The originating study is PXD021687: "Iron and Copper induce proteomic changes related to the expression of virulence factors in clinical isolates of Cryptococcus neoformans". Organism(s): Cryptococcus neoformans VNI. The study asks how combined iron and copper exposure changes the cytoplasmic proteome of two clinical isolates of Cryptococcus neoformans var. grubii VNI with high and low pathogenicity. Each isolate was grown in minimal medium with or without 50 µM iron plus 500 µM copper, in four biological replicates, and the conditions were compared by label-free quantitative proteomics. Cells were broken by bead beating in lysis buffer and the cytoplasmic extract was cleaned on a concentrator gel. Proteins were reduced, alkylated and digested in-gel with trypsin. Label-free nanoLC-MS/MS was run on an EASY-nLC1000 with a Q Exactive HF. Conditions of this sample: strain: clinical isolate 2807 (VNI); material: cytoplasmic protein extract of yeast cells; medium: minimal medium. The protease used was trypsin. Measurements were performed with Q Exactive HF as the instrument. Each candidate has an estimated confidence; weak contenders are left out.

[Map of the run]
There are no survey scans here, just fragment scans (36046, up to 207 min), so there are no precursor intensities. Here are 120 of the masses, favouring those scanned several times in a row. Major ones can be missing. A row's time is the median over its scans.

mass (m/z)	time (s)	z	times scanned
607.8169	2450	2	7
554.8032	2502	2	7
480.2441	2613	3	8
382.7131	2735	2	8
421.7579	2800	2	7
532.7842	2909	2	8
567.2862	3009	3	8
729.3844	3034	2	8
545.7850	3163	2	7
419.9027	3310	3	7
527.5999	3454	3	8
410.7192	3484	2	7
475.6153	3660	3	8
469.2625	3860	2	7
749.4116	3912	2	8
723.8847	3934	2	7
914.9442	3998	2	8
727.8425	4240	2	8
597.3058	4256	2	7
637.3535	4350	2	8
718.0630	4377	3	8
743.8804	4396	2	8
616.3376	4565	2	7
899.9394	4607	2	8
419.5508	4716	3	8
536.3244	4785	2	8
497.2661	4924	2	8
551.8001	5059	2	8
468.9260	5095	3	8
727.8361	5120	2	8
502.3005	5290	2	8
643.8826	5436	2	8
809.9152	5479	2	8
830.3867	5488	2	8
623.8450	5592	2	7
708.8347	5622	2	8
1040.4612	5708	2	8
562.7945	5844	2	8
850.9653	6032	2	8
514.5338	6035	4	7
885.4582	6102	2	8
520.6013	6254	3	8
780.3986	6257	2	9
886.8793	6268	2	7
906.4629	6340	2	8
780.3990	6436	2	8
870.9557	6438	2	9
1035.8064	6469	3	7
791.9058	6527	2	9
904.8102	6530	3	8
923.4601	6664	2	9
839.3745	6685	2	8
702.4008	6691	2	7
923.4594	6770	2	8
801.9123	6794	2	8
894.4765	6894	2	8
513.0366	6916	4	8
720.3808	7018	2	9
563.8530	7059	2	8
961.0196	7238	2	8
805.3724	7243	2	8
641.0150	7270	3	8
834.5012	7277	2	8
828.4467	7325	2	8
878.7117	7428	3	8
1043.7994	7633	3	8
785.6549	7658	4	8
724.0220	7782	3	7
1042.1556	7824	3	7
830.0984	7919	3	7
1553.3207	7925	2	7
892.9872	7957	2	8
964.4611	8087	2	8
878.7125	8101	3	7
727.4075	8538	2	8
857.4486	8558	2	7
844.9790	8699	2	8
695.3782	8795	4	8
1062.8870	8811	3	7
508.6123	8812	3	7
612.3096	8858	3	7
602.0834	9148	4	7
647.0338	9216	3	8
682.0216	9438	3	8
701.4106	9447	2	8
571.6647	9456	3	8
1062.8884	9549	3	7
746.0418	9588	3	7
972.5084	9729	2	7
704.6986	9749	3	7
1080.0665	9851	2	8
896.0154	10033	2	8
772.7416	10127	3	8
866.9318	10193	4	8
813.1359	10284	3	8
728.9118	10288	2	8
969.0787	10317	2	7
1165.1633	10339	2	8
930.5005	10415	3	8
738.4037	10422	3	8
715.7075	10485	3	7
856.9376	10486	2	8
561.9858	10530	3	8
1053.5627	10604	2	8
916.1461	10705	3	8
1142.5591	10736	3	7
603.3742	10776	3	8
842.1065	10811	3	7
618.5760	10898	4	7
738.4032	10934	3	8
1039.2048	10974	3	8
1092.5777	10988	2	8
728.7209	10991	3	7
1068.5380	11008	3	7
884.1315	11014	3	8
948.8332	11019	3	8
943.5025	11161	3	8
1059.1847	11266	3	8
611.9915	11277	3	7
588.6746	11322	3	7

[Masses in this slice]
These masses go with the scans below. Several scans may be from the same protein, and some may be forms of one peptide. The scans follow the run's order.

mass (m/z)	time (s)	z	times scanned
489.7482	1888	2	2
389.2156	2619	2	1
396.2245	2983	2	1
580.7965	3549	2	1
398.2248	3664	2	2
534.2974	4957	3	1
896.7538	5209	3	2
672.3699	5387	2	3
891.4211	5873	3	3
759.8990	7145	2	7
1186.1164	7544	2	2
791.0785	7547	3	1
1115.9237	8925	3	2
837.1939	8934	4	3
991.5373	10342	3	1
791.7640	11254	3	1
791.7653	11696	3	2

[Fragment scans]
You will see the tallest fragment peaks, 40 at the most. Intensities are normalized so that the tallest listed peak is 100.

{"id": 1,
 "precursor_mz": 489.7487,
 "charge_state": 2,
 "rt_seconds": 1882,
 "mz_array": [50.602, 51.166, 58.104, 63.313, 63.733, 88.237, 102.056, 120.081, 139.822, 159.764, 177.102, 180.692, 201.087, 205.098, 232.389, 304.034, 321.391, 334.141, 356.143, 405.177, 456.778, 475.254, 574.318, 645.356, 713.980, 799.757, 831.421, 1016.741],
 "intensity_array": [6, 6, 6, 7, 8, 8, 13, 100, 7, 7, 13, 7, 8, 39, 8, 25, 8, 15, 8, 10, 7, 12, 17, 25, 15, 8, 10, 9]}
Peak identities: 102.056 [imm(E)], 120.081 [imm(F)], 177.102 [a(2)], 201.087 [EA internal], 205.098 [b(2)], 334.141 [b(3)], 405.177 [b(4)], 475.254 [y(4)], 574.318 [y(5)], 645.356 [y(6)], 831.421 [y(8)]
Sequence: FGEAVEQAK
How sure: firm
Other candidates: nothing close
From: Short-chain dehydrogenase (CNAG_06764, J9VI22)

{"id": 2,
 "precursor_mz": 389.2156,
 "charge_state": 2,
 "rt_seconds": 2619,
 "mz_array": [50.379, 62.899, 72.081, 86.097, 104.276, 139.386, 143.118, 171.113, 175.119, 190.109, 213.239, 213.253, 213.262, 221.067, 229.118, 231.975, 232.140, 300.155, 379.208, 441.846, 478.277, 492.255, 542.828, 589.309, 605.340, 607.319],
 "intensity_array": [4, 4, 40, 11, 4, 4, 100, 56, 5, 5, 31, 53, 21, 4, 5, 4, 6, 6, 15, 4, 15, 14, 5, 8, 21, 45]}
Peak identities: 72.081 [imm(V)], 143.118 [a(2)], 171.113 [b(2)], 175.119 [y(1)], 229.118 [VE internal], 232.140 [y(2)], 300.155 [b(3)], 379.208 [y(3)], 478.277 [y(4)], 589.309 [y(5)-H2O], 607.319 [y(5)]
Sequence: AVEVFGR
How sure: firm
Other candidates: nothing close
From: Short-chain dehydrogenase (CNAG_06764, J9VI22)

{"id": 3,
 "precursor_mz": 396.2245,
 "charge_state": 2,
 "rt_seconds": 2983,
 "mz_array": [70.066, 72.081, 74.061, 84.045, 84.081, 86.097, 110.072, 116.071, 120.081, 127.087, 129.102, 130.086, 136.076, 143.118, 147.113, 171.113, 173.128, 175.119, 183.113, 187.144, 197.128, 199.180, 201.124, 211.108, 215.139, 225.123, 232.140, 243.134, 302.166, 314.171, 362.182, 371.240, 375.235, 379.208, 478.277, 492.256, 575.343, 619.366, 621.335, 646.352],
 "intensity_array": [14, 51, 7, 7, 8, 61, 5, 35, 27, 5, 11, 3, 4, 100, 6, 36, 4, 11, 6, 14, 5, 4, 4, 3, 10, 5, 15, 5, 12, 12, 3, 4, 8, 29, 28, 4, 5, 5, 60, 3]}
Against scan 2, this peptide measures about 14.02 Da heavier. Recurring here: scan 2's b(2), y(1), y(2), y(3) and y(4). Shifted by that mass: that scan's b(3) to 314.171, y(5) to 621.335.
Peak identities: 72.081 [imm(V)], 120.081 [imm(F)], 143.118 [a(2)], 171.113 [b(2)], 175.119 [y(1)], 215.139 [VE(+14.02)-CO internal], 225.123 [VE(+14.02)-H2O internal], 232.140 [y(2)], 243.134 [VE(+14.02) internal], 302.166 [y(5)-H2O++], 314.171 [b(3)], 362.182 [y(3)-NH3], 379.208 [y(3)], 478.277 [y(4)], 621.335 [y(5)]
Sequence: AVE(+14.02)VFGR
How sure: good
Other candidates: nothing close
From: Short-chain dehydrogenase (CNAG_06764, J9VI22)

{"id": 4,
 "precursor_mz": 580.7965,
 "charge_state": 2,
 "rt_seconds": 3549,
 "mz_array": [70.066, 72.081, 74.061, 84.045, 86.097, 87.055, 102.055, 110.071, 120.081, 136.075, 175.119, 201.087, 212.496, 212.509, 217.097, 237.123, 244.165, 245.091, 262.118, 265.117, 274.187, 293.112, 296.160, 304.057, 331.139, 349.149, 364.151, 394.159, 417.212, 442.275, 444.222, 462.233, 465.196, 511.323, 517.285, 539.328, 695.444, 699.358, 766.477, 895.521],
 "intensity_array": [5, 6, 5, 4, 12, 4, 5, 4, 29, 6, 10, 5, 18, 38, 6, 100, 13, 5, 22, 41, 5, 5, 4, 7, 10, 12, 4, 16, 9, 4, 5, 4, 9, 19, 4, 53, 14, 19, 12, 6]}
Peak identities: 70.066 [imm(P)], 86.097 [imm(L/I)], 87.055 [imm(N)], 120.081 [imm(F)], 175.119 [y(1)], 245.091 [b(2)-NH3], 262.118 [b(2)], 331.139 [b(3)-H2O], 349.149 [b(3)], 442.275 [y(4)], 444.222 [b(4)-H2O], 462.233 [b(4)], 539.328 [y(5)], 699.358 [y(6)]
Sequence: FNSLC(+57.02)PGPIR
How sure: firm
Other candidates: nothing close
From: Short-chain dehydrogenase (CNAG_06764, J9VI22)
Likely also present: TYEALAPVAPK, charge 2, m/z 580.32; its peaks: 244.165 [y(2)], 265.117 [b(2)], 394.159 [b(3)], 465.196 [b(4)], 511.323 [y(5)], 695.444 [y(7)], 766.477 [y(8)], 895.521 [y(9)]

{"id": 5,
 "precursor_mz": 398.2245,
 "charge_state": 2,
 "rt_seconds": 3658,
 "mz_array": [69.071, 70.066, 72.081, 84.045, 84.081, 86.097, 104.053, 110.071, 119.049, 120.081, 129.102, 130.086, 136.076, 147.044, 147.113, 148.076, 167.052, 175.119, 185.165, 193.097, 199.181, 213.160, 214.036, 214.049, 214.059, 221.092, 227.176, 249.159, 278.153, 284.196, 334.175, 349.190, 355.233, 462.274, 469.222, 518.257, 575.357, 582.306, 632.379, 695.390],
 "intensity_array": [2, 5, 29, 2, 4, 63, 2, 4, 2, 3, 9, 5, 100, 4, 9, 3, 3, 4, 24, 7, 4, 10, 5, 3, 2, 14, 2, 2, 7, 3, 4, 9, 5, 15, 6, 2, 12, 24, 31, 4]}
Peak identities: 84.081 [imm(K-NH3)], 86.097 [imm(L/I)], 104.053 [imm(M)], 129.102 [y(1)-H2O], 130.086 [y(1)-NH3], 136.076 [imm(Y)], 147.113 [y(1)], 193.097 [a(2)], 199.181 [IL-CO internal], 221.092 [b(2)], 227.176 [IL internal], 278.153 [y(2)], 284.196 [GIL internal], 334.175 [b(3)], 349.190 [y(3)], 355.233 [GILA internal], 462.274 [y(4)], 575.357 [y(5)], 632.379 [y(6)]
Sequence: YGILAMK
How sure: firm
Other candidates: nothing close
From: Short-chain dehydrogenase (CNAG_06764, J9VI22)

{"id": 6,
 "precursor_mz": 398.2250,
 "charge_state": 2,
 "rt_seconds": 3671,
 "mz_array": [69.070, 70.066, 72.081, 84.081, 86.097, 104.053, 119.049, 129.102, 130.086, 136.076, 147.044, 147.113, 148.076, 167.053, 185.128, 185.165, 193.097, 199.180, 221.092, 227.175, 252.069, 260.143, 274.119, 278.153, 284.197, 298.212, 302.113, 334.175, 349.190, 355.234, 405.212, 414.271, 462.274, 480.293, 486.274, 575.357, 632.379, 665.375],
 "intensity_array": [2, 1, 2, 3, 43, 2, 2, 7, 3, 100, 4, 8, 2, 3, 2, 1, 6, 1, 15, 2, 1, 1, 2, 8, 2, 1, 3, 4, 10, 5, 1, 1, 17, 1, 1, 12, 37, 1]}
Same precursor as scan 5 and at about the same time. The peaks in common include that scan's b(2), b(3), y(1), y(2), y(3), y(4), y(5) and y(6).
Peak identities: 84.081 [imm(K-NH3)], 86.097 [imm(L/I)], 104.053 [imm(M)], 129.102 [y(1)-H2O], 130.086 [y(1)-NH3], 136.076 [imm(Y)], 147.113 [y(1)], 185.128 [LA internal], 193.097 [a(2)], 199.180 [IL-CO internal], 221.092 [b(2)], 227.175 [IL internal], 260.143 [y(2)-H2O], 278.153 [y(2)], 284.197 [GIL internal], 298.212 [ILA internal], 334.175 [b(3)], 349.190 [y(3)], 355.234 [GILA internal], 462.274 [y(4)], 575.357 [y(5)], 632.379 [y(6)]
Sequence: YGILAMK
How sure: firm
Other candidates: nothing close
From: Short-chain dehydrogenase (CNAG_06764, J9VI22)

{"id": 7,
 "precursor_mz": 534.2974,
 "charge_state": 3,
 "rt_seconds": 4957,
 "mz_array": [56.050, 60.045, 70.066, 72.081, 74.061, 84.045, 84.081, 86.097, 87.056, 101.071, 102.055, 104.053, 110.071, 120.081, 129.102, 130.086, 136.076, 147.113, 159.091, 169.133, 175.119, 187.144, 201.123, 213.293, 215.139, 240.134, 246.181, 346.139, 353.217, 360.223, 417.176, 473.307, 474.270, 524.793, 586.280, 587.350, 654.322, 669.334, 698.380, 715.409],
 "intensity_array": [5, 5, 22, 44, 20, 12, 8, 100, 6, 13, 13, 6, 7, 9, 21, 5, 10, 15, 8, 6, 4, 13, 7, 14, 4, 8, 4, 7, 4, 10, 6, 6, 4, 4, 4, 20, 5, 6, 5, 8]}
Peak identities: 72.081 [imm(V)], 74.061 [y(1)++], 84.045 [imm(E-H2O)], 84.081 [imm(K-NH3)], 86.097 [imm(L/I)], 87.056 [imm(N)], 101.071 [imm(Q)], 102.055 [a(1)], 129.102 [y(1)-H2O], 130.086 [y(1)-NH3], 147.113 [y(1)], 159.091 [imm(W)], 187.144 [LT-CO internal], 215.139 [LT internal], 240.134 [b(2)-H2O], 246.181 [y(2)], 353.217 [b(3)-H2O], 360.223 [y(3)], 473.307 [y(4)], 587.350 [y(5)], 654.322 [b(5)-H2O], 698.380 [y(6)-NH3], 715.409 [y(6)]
Sequence: EKIWDLTQNINVK
How sure: firm
Other candidates: nothing close
From: Short-chain dehydrogenase (CNAG_06764, J9VI22)

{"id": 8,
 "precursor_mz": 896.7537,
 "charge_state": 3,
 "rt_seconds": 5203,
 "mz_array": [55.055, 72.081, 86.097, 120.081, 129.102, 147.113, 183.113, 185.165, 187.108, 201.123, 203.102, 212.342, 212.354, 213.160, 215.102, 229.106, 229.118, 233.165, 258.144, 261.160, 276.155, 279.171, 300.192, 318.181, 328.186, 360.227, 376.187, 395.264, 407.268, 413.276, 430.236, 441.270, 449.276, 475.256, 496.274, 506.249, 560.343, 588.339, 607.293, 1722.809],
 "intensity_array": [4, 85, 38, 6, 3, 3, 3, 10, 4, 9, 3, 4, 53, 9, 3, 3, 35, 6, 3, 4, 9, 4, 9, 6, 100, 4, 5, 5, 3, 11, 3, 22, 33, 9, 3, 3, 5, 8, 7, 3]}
Peak identities: 72.081 [imm(V)], 86.097 [imm(L/I)], 120.081 [imm(F)], 129.102 [y(1)-H2O], 147.113 [y(1)], 185.165 [VL-CO internal], 187.108 [DV-CO internal], 201.123 [a(2)], 203.102 [y(3)++], 213.160 [VL internal], 215.102 [DV internal], 229.118 [b(2)], 233.165 [LF-CO internal], 258.144 [y(2)-H2O], 261.160 [LF internal], 276.155 [y(2)], 300.192 [a(3)], 328.186 [b(3)], 360.227 [VLF internal], 413.276 [a(4)], 441.270 [b(4)], 475.256 [DVLF internal], 506.249 [y(4)], 560.343 [a(5)], 588.339 [b(5)], 607.293 [y(5)]
Sequence: LDVLFNNAGIM(+15.99)HPDDDNAITTEEK
How sure: good
Other candidates: nothing close
From: Short-chain dehydrogenase (CNAG_06764, J9VI22)

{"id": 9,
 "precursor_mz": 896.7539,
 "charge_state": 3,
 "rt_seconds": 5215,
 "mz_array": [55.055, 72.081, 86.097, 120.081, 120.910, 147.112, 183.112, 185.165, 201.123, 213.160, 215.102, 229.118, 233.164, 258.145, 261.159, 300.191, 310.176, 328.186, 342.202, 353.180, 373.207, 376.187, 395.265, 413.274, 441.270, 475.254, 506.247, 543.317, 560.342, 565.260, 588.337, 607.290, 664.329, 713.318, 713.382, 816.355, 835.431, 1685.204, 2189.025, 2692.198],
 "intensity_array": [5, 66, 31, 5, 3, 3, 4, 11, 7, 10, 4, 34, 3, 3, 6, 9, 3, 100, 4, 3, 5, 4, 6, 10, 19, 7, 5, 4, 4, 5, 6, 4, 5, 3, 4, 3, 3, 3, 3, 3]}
Same precursor as scan 8 and at about the same time. Shared peaks include scan 8's b(2), b(3), b(4), b(5), y(1), y(4) and y(5).
Peak identities: 72.081 [imm(V)], 86.097 [imm(L/I)], 120.081 [imm(F)], 147.112 [y(1)], 185.165 [VL-CO internal], 201.123 [a(2)], 213.160 [VL internal], 215.102 [DV internal], 229.118 [b(2)], 233.164 [LF-CO internal], 258.145 [y(2)-H2O], 261.159 [LF internal], 300.191 [a(3)], 310.176 [b(3)-H2O], 328.186 [b(3)], 413.274 [a(4)], 441.270 [b(4)], 475.254 [DVLF internal], 506.247 [y(4)], 560.342 [a(5)], 588.337 [b(5)], 607.290 [y(5)], 816.355 [y(14)++]
Sequence: LDVLFNNAGIM(+15.99)HPDDDNAITTEEK
How sure: good
Other candidates: nothing close
From: Short-chain dehydrogenase (CNAG_06764, J9VI22)

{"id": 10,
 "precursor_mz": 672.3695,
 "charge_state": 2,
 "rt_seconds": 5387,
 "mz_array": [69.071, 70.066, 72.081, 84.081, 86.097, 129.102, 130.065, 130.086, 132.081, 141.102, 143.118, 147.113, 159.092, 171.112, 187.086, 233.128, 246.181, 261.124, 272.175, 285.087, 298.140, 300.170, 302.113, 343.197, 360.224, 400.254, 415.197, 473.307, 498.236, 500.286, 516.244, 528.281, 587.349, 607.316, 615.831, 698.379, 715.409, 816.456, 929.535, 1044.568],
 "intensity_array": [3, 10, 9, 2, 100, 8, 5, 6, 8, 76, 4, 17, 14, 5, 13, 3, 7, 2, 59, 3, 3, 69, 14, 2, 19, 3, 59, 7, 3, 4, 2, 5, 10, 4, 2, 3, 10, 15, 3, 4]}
Against scan 7, the neutral mass is about 257.15 Da lighter. Recurring here: scan 7's y(1), y(2), y(3), y(4), y(5) and y(6).
Peak identities: 72.081 [imm(V)], 84.081 [imm(K-NH3)], 86.097 [imm(L/I)], 129.102 [y(1)-H2O], 130.086 [y(1)-NH3], 147.113 [y(1)], 159.092 [imm(W)], 246.181 [y(2)], 272.175 [a(2)], 300.170 [b(2)], 302.113 [WD internal], 343.197 [y(3)-NH3], 360.224 [y(3)], 415.197 [b(3)], 473.307 [y(4)], 500.286 [a(4)], 516.244 [WDLT internal], 528.281 [b(4)], 587.349 [y(5)], 607.316 [y(10)-NH3++], 615.831 [y(10)++], 698.379 [y(6)-NH3], 715.409 [y(6)], 816.456 [y(7)], 929.535 [y(8)], 1044.568 [y(9)]
Sequence: IWDLTQNINVK
How sure: firm
Other candidates: nothing close
From: Short-chain dehydrogenase (CNAG_06764, J9VI22)

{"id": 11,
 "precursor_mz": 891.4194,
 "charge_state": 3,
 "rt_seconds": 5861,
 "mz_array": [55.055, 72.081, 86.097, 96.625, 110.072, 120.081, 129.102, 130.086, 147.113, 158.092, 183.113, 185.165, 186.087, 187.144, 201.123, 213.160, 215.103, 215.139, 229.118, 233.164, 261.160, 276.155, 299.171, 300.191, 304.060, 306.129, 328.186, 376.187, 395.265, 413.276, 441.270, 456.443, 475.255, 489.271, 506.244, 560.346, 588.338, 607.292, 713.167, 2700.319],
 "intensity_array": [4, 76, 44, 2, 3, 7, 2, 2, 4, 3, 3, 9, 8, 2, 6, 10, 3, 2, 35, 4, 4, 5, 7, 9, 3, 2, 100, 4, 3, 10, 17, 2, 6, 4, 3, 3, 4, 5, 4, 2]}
Relative to scan 8, this peptide measures about 16.00 Da lighter. The peaks in common include that scan's b(2), b(3), b(4), b(5), y(1), y(2), y(4) and y(5).
Peak identities: 72.081 [imm(V)], 86.097 [imm(L/I)], 110.072 [imm(H)], 120.081 [imm(F)], 129.102 [y(1)-H2O], 130.086 [y(1)-NH3], 147.113 [y(1)], 158.092 [NA-CO internal], 185.165 [VL-CO internal], 186.087 [NA internal], 187.144 [IT-CO internal], 201.123 [a(2)], 213.160 [VL internal], 215.103 [DV internal], 215.139 [IT internal], 229.118 [b(2)], 233.164 [LF-CO internal], 261.160 [LF internal], 276.155 [y(2)], 299.171 [NAI internal], 300.191 [a(3)], 328.186 [b(3)], 413.276 [a(4)], 441.270 [b(4)], 475.255 [DVLF internal], 506.244 [y(4)], 560.346 [a(5)], 588.338 [b(5)], 607.292 [y(5)]
Sequence: LDVLFNNAGIMHPDDDNAITTEEK
How sure: good
Other candidates: nothing close
From: Short-chain dehydrogenase (CNAG_06764, J9VI22)

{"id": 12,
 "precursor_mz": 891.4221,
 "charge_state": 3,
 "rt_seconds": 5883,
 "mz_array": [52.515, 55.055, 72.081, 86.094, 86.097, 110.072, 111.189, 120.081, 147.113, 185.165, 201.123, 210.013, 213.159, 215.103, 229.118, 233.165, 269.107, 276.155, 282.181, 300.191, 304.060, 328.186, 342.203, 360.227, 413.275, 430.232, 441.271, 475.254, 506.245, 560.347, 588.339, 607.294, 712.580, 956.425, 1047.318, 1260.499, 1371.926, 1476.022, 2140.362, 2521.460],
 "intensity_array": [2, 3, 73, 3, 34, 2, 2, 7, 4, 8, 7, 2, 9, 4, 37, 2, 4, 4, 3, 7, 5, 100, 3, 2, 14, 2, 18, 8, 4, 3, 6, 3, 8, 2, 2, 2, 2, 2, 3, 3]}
Same precursor as scan 11 and at about the same time. Shared peaks include scan 11's b(2), b(3), b(4), b(5), y(1), y(2), y(4) and y(5).
Peak identities: 72.081 [imm(V)], 86.097 [imm(L/I)], 110.072 [imm(H)], 120.081 [imm(F)], 147.113 [y(1)], 185.165 [VL-CO internal], 201.123 [a(2)], 213.159 [VL internal], 215.103 [DV internal], 229.118 [b(2)], 269.107 [MH internal], 276.155 [y(2)], 300.191 [a(3)], 328.186 [b(3)], 360.227 [VLF internal], 413.275 [a(4)], 441.271 [b(4)], 475.254 [DVLF internal], 506.245 [y(4)], 560.347 [a(5)], 588.339 [b(5)], 607.294 [y(5)]
Sequence: LDVLFNNAGIMHPDDDNAITTEEK
How sure: good
Other candidates: nothing close
From: Short-chain dehydrogenase (CNAG_06764, J9VI22)

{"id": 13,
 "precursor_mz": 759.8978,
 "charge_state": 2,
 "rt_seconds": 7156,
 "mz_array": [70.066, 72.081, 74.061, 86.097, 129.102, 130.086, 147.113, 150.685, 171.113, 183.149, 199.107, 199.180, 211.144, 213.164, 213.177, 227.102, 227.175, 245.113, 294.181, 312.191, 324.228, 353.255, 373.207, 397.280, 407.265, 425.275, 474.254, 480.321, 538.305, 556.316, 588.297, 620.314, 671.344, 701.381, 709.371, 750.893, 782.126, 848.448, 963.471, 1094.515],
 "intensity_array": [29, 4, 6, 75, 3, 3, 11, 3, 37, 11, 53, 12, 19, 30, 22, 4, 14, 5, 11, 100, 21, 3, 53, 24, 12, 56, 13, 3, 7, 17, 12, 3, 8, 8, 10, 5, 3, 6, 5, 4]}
Peak identities: 70.066 [imm(P)], 74.061 [a(1)], 86.097 [imm(L/I)], 129.102 [y(1)-H2O], 130.086 [y(1)-NH3], 147.113 [y(1)], 171.113 [a(2)], 183.149 [PL-CO internal], 199.107 [b(2)], 199.180 [LL-CO internal], 211.144 [PL internal], 227.102 [PE internal], 227.175 [LL internal], 294.181 [b(3)-H2O], 312.191 [b(3)], 324.228 [PLL internal], 373.207 [y(3)], 397.280 [a(4)], 407.265 [b(4)-H2O], 425.275 [b(4)], 474.254 [y(4)], 538.305 [b(5)-H2O], 556.316 [b(5)], 588.297 [y(5)], 671.344 [b(6)], 701.381 [y(6)], 709.371 [y(12)++], 750.893 [prec-H2O++], 848.448 [y(7)], 963.471 [y(8)], 1094.515 [y(9)]
Sequence: TPLLMDFLNTPEK
How sure: firm
Other candidates: nothing close
From: Short-chain dehydrogenase (CNAG_06764, J9VI22)

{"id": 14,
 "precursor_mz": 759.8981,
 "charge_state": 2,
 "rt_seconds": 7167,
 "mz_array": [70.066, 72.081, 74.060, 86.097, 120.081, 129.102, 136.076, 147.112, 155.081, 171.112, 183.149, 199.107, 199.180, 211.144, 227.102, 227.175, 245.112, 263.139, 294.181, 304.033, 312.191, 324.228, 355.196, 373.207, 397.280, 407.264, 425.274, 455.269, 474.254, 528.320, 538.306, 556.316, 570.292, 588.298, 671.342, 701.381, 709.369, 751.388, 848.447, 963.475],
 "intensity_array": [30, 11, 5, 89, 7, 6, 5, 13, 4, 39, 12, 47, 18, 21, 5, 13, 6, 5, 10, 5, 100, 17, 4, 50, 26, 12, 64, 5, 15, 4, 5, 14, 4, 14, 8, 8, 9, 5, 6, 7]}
Same precursor as scan 13 and at about the same time. Recurring here: that scan's y(1), y(3), y(4), y(5), y(6), y(7), y(8) and y(12)++.
Peak identities: 70.066 [imm(P)], 74.060 [a(1)], 86.097 [imm(L/I)], 120.081 [imm(F)], 129.102 [y(1)-H2O], 147.112 [y(1)], 171.112 [a(2)], 183.149 [PL-CO internal], 199.107 [b(2)], 199.180 [LL-CO internal], 211.144 [PL internal], 227.102 [PE internal], 227.175 [LL internal], 294.181 [b(3)-H2O], 312.191 [b(3)], 324.228 [PLL internal], 355.196 [y(3)-H2O], 373.207 [y(3)], 397.280 [a(4)], 407.264 [b(4)-H2O], 425.274 [b(4)], 455.269 [PLLM internal], 474.254 [y(4)], 528.320 [a(5)], 538.306 [b(5)-H2O], 556.316 [b(5)], 570.292 [y(5)-H2O], 588.298 [y(5)], 671.342 [b(6)], 701.381 [y(6)], 709.369 [y(12)++], 751.388 [prec-NH3++], 848.447 [y(7)], 963.475 [y(8)]
Sequence: TPLLMDFLNTPEK
How sure: firm
Other candidates: nothing close
From: Short-chain dehydrogenase (CNAG_06764, J9VI22)

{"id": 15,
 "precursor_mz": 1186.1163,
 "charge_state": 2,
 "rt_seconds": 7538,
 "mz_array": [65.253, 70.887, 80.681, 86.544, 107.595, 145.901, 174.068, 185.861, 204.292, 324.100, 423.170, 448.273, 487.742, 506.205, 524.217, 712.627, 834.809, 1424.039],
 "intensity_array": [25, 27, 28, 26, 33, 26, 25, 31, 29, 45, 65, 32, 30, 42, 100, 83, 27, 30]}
Peak identities: 324.100 [b(2)], 423.170 [b(3)], 448.273 [y(4)], 506.205 [b(4)-H2O], 524.217 [b(4)]
Sequence: C(+57.02)YVTPEGEPALPGPTGLLATLSK
How sure: tentative
Other candidates: nothing close
From: Short-chain dehydrogenase (CNAG_06764, J9VI22), if the peptide is right

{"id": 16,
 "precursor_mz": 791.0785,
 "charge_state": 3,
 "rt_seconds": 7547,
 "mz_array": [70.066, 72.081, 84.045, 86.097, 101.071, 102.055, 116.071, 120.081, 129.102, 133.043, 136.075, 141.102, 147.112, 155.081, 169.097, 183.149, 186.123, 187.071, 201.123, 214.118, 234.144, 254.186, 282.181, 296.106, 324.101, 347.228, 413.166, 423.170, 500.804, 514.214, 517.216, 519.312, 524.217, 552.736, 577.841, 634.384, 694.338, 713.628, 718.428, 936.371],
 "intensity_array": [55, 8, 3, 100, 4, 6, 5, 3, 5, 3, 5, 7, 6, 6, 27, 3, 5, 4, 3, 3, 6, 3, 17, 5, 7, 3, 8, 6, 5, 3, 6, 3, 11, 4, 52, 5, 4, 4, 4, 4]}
Peak identities: 70.066 [imm(P)], 72.081 [imm(V)], 84.045 [imm(E-H2O)], 86.097 [imm(L/I)], 102.055 [imm(E)], 129.102 [y(1)-H2O], 133.043 [a(1)], 136.075 [imm(Y)], 141.102 [PA-CO internal], 147.112 [y(1)], 155.081 [PG internal], 169.097 [PA internal], 187.071 [EG internal], 201.123 [VT internal], 234.144 [y(2)], 282.181 [PAL internal], 296.106 [a(2)], 324.101 [b(2)], 347.228 [y(3)], 413.166 [PEGE internal], 423.170 [b(3)], 500.804 [y(10)++], 519.312 [y(5)], 524.217 [b(4)], 577.841 [y(12)++], 634.384 [y(13)++], 718.428 [y(15)++], 936.371 [b(8)]
Sequence: C(+57.02)YVTPEGEPALPGPTGLLATLSK
How sure: firm
Other candidates: nothing close
From: Short-chain dehydrogenase (CNAG_06764, J9VI22)

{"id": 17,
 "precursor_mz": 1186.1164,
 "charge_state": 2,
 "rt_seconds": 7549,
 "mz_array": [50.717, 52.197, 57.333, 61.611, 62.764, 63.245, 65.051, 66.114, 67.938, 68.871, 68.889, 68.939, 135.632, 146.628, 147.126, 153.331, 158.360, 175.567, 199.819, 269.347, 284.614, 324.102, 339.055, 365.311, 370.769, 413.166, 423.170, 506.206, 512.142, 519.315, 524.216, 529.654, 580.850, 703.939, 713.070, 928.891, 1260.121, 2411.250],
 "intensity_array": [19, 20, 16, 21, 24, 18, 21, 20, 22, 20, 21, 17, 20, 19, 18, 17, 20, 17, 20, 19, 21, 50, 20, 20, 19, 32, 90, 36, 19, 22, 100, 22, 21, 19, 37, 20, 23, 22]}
The same neutral mass as scan 16, in a different charge state and at about the same time. Shared peaks include that scan's b(2), b(3), b(4) and y(5).
Peak identities: 324.102 [b(2)], 413.166 [PEGE internal], 423.170 [b(3)], 506.206 [b(4)-H2O], 519.315 [y(5)], 524.216 [b(4)]
Sequence: C(+57.02)YVTPEGEPALPGPTGLLATLSK
How sure: tentative
Other candidates: nothing close
From: Short-chain dehydrogenase (CNAG_06764, J9VI22), if the peptide is right

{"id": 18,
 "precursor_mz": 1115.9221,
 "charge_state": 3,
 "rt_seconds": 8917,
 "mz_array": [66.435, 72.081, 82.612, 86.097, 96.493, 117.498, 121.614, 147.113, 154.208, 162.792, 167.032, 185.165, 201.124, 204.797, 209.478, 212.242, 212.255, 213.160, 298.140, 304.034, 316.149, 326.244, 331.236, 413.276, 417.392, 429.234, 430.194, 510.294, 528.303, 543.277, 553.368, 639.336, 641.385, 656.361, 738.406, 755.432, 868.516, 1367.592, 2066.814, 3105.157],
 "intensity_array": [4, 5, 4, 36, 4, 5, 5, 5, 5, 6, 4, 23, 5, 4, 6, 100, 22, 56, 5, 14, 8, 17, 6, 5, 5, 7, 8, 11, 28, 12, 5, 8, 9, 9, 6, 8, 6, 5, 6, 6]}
Peak identities: 72.081 [imm(V)], 86.097 [imm(L/I)], 147.113 [y(1)], 185.165 [a(2)], 201.124 [IS internal], 213.160 [b(2)], 298.140 [ISD-H2O internal], 316.149 [ISD internal], 326.244 [b(3)], 331.236 [y(3)], 413.276 [b(4)], 429.234 [ISDI internal], 430.194 [SDIN internal], 510.294 [b(5)-H2O], 528.303 [b(5)], 641.385 [b(6)], 738.406 [b(7)-NH3], 755.432 [b(7)], 868.516 [b(8)]
Sequence: LVISDINLPNVEAAAQLINAHFPEC(+57.02)DAVAIK
How sure: good
Other candidates: nothing close
From: Short-chain dehydrogenase (CNAG_06764, J9VI22)

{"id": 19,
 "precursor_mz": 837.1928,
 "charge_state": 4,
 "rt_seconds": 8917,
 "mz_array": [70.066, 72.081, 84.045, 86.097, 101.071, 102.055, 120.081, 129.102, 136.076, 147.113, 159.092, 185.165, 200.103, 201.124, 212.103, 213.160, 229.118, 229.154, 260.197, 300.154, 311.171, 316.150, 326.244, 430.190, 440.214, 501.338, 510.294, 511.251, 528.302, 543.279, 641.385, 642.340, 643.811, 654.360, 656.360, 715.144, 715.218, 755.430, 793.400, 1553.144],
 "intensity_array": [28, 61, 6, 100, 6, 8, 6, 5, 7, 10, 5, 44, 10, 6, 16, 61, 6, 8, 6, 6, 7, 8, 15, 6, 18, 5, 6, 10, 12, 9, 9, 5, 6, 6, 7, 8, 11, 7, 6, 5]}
Same neutral mass as scan 18, in a different charge state and at about the same time. Shared peaks include scan 18's b(2), b(3), b(5), b(6), b(7) and y(1).
Peak identities: 70.066 [imm(P)], 72.081 [imm(V)], 84.045 [imm(E-H2O)], 86.097 [imm(L/I)], 101.071 [imm(Q)], 102.055 [imm(E)], 120.081 [imm(F)], 129.102 [y(1)-H2O], 147.113 [y(1)], 185.165 [a(2)], 200.103 [AQ internal], 201.124 [IS internal], 212.103 [PN internal], 213.160 [b(2)], 229.118 [DI internal], 260.197 [y(2)], 300.154 [VEA internal], 311.171 [PNV internal], 316.150 [ISD internal], 326.244 [b(3)], 430.190 [SDIN internal], 440.214 [PNVE internal], 501.338 [y(5)], 510.294 [b(5)-H2O], 511.251 [PNVEA internal], 528.302 [b(5)], 641.385 [b(6)], 643.811 [y(11)++], 755.430 [b(7)]
Sequence: LVISDINLPNVEAAAQLINAHFPEC(+57.02)DAVAIK
How sure: good
Other candidates: nothing close
From: Short-chain dehydrogenase (CNAG_06764, J9VI22)

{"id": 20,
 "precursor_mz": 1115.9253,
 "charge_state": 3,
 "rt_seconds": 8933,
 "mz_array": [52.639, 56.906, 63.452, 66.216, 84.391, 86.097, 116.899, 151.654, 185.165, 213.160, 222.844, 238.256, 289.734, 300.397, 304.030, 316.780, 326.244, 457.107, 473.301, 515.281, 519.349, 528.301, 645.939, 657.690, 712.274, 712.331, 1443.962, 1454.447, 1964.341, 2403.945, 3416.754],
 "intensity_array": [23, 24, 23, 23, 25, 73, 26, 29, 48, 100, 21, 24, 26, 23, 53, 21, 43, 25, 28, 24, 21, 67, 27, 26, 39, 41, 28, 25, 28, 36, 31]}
The same precursor as scan 18 and at about the same time. The peaks in common include scan 18's b(2), b(3) and b(5).
Peak identities: 86.097 [imm(L/I)], 185.165 [a(2)], 213.160 [b(2)], 326.244 [b(3)], 528.301 [b(5)]
Sequence: LVISDINLPNVEAAAQLINAHFPEC(+57.02)DAVAIK
How sure: tentative
Other candidates: nothing close
From: Short-chain dehydrogenase (CNAG_06764, J9VI22), if the peptide is right

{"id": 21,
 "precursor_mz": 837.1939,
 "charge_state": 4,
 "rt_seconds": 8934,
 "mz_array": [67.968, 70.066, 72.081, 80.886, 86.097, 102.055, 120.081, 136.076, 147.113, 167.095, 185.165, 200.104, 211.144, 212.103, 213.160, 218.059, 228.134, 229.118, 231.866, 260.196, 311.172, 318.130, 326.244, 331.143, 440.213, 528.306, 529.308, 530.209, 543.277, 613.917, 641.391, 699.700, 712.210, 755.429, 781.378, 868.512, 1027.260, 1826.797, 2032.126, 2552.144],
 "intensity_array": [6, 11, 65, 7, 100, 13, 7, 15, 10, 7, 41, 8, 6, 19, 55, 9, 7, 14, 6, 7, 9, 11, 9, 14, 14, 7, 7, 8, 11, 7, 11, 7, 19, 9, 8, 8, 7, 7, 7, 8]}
Same neutral mass as scan 18, at another charge and at about the same time. The peaks in common include scan 18's b(2), b(3), b(5), b(6), b(7), b(8) and y(1).
Peak identities: 70.066 [imm(P)], 72.081 [imm(V)], 86.097 [imm(L/I)], 102.055 [imm(E)], 120.081 [imm(F)], 147.113 [y(1)], 185.165 [a(2)], 200.104 [AQ internal], 211.144 [LP internal], 212.103 [PN internal], 213.160 [b(2)], 228.134 [IN internal], 229.118 [DI internal], 260.196 [y(2)], 311.172 [PNV internal], 326.244 [b(3)], 440.213 [PNVE internal], 528.306 [b(5)], 641.391 [b(6)], 755.429 [b(7)], 868.512 [b(8)]
Sequence: LVISDINLPNVEAAAQLINAHFPEC(+57.02)DAVAIK
How sure: good
Other candidates: nothing close
From: Short-chain dehydrogenase (CNAG_06764, J9VI22)

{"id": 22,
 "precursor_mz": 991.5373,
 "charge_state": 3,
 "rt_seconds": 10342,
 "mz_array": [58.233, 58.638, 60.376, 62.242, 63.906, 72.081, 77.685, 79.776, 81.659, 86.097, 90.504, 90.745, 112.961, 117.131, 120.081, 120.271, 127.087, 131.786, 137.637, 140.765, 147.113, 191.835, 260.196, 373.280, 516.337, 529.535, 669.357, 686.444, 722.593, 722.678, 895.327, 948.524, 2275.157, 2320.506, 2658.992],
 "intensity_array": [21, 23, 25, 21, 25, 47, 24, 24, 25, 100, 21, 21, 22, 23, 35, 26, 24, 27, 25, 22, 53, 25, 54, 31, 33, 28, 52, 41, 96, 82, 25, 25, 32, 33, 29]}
Peak identities: none made
Sequence: no confident match

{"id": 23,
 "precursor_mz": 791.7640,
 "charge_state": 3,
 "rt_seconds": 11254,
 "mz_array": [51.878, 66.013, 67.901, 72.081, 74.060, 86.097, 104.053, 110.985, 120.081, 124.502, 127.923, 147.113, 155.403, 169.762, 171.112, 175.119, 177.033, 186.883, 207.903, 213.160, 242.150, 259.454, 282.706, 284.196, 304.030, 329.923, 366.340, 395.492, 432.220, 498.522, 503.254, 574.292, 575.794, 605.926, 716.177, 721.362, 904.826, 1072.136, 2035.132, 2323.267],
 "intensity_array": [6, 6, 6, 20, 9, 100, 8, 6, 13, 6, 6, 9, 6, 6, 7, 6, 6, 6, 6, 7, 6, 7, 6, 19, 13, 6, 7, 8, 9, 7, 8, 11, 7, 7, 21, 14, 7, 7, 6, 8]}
Peak identities: 72.081 [imm(V)], 74.060 [imm(T)], 86.097 [imm(L/I)], 120.081 [imm(F)], 171.112 [b(2)], 175.119 [y(1)], 242.150 [LQ internal], 284.196 [b(3)], 432.220 [y(4)], 503.254 [y(5)], 574.292 [y(6)], 721.362 [y(7)]
Sequence: VAIITGAGSGIGLETALQFAAEGAR
How sure: good
Other candidates: nothing close
From: Short-chain dehydrogenase (CNAG_06764, J9VI22)

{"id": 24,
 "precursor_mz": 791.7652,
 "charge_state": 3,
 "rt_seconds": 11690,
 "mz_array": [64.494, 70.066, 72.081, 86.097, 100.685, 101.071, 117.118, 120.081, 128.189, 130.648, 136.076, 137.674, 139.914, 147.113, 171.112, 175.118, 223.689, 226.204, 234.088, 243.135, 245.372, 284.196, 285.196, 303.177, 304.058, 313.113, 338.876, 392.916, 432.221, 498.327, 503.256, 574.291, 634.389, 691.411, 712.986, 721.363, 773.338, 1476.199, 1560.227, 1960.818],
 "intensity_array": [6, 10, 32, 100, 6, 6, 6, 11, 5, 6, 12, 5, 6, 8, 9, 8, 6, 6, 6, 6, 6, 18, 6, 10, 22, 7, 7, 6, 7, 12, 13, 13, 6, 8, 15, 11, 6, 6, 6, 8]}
The same precursor as scan 23, but 7 min later. Shared peaks include that scan's b(2), b(3), y(1), y(4), y(5), y(6) and y(7).
Peak identities: 72.081 [imm(V)], 86.097 [imm(L/I)], 101.071 [imm(Q)], 120.081 [imm(F)], 171.112 [b(2)], 175.118 [y(1)], 243.135 [LE internal], 284.196 [b(3)], 303.177 [y(3)], 432.221 [y(4)], 498.327 [b(5)], 503.256 [y(5)], 574.291 [y(6)], 721.363 [y(7)]
Sequence: VAIITGAGSGIGLETALQFAAEGAR
How sure: good
Other candidates: nothing close
From: Short-chain dehydrogenase (CNAG_06764, J9VI22)

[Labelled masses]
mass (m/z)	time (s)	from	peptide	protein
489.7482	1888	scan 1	FGEAVEQAK	Short-chain dehydrogenase (J9VI22)
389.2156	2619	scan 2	AVEVFGR	Short-chain dehydrogenase (J9VI22)
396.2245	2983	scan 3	AVE(+14.02)VFGR	Short-chain dehydrogenase (J9VI22)
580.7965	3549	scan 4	FNSLC(+57.02)PGPIR	Short-chain dehydrogenase (J9VI22)
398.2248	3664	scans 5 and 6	YGILAMK	Short-chain dehydrogenase (J9VI22)
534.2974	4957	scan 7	EKIWDLTQNINVK	Short-chain dehydrogenase (J9VI22)
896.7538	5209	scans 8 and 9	LDVLFNNAGIM(+15.99)HPDDDNAITTEEK	Short-chain dehydrogenase (J9VI22)
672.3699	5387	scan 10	IWDLTQNINVK	Short-chain dehydrogenase (J9VI22)
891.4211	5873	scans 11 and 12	LDVLFNNAGIMHPDDDNAITTEEK	Short-chain dehydrogenase (J9VI22)
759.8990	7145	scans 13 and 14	TPLLMDFLNTPEK	Short-chain dehydrogenase (J9VI22)
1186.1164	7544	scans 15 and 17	C(+57.02)YVTPEGEPALPGPTGLLATLSK (uncertain)	Short-chain dehydrogenase (J9VI22), if the peptide is right
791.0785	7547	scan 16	C(+57.02)YVTPEGEPALPGPTGLLATLSK	Short-chain dehydrogenase (J9VI22)
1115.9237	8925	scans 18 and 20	LVISDINLPNVEAAAQLINAHFPEC(+57.02)DAVAIK	Short-chain dehydrogenase (J9VI22)
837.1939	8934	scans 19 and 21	LVISDINLPNVEAAAQLINAHFPEC(+57.02)DAVAIK	Short-chain dehydrogenase (J9VI22)
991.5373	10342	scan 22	unlabelled	-
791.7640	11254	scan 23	VAIITGAGSGIGLETALQFAAEGAR	Short-chain dehydrogenase (J9VI22)
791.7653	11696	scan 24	VAIITGAGSGIGLETALQFAAEGAR	Short-chain dehydrogenase (J9VI22)

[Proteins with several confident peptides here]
- Scans 1, 2, 3, 4, 5, 6, 7, 8, 9, 10, 11, 12, 13, 14, 16, 18, 19, 21, 23 and 24: 11 peptides of Short-chain dehydrogenase (CNAG_06764, J9VI22). These scans cover residues 12-67, 83-124, 132-138, 198-220, 233-241 and 268-290 of its 292 residues. Scans 15, 17 and 20 may belong here too.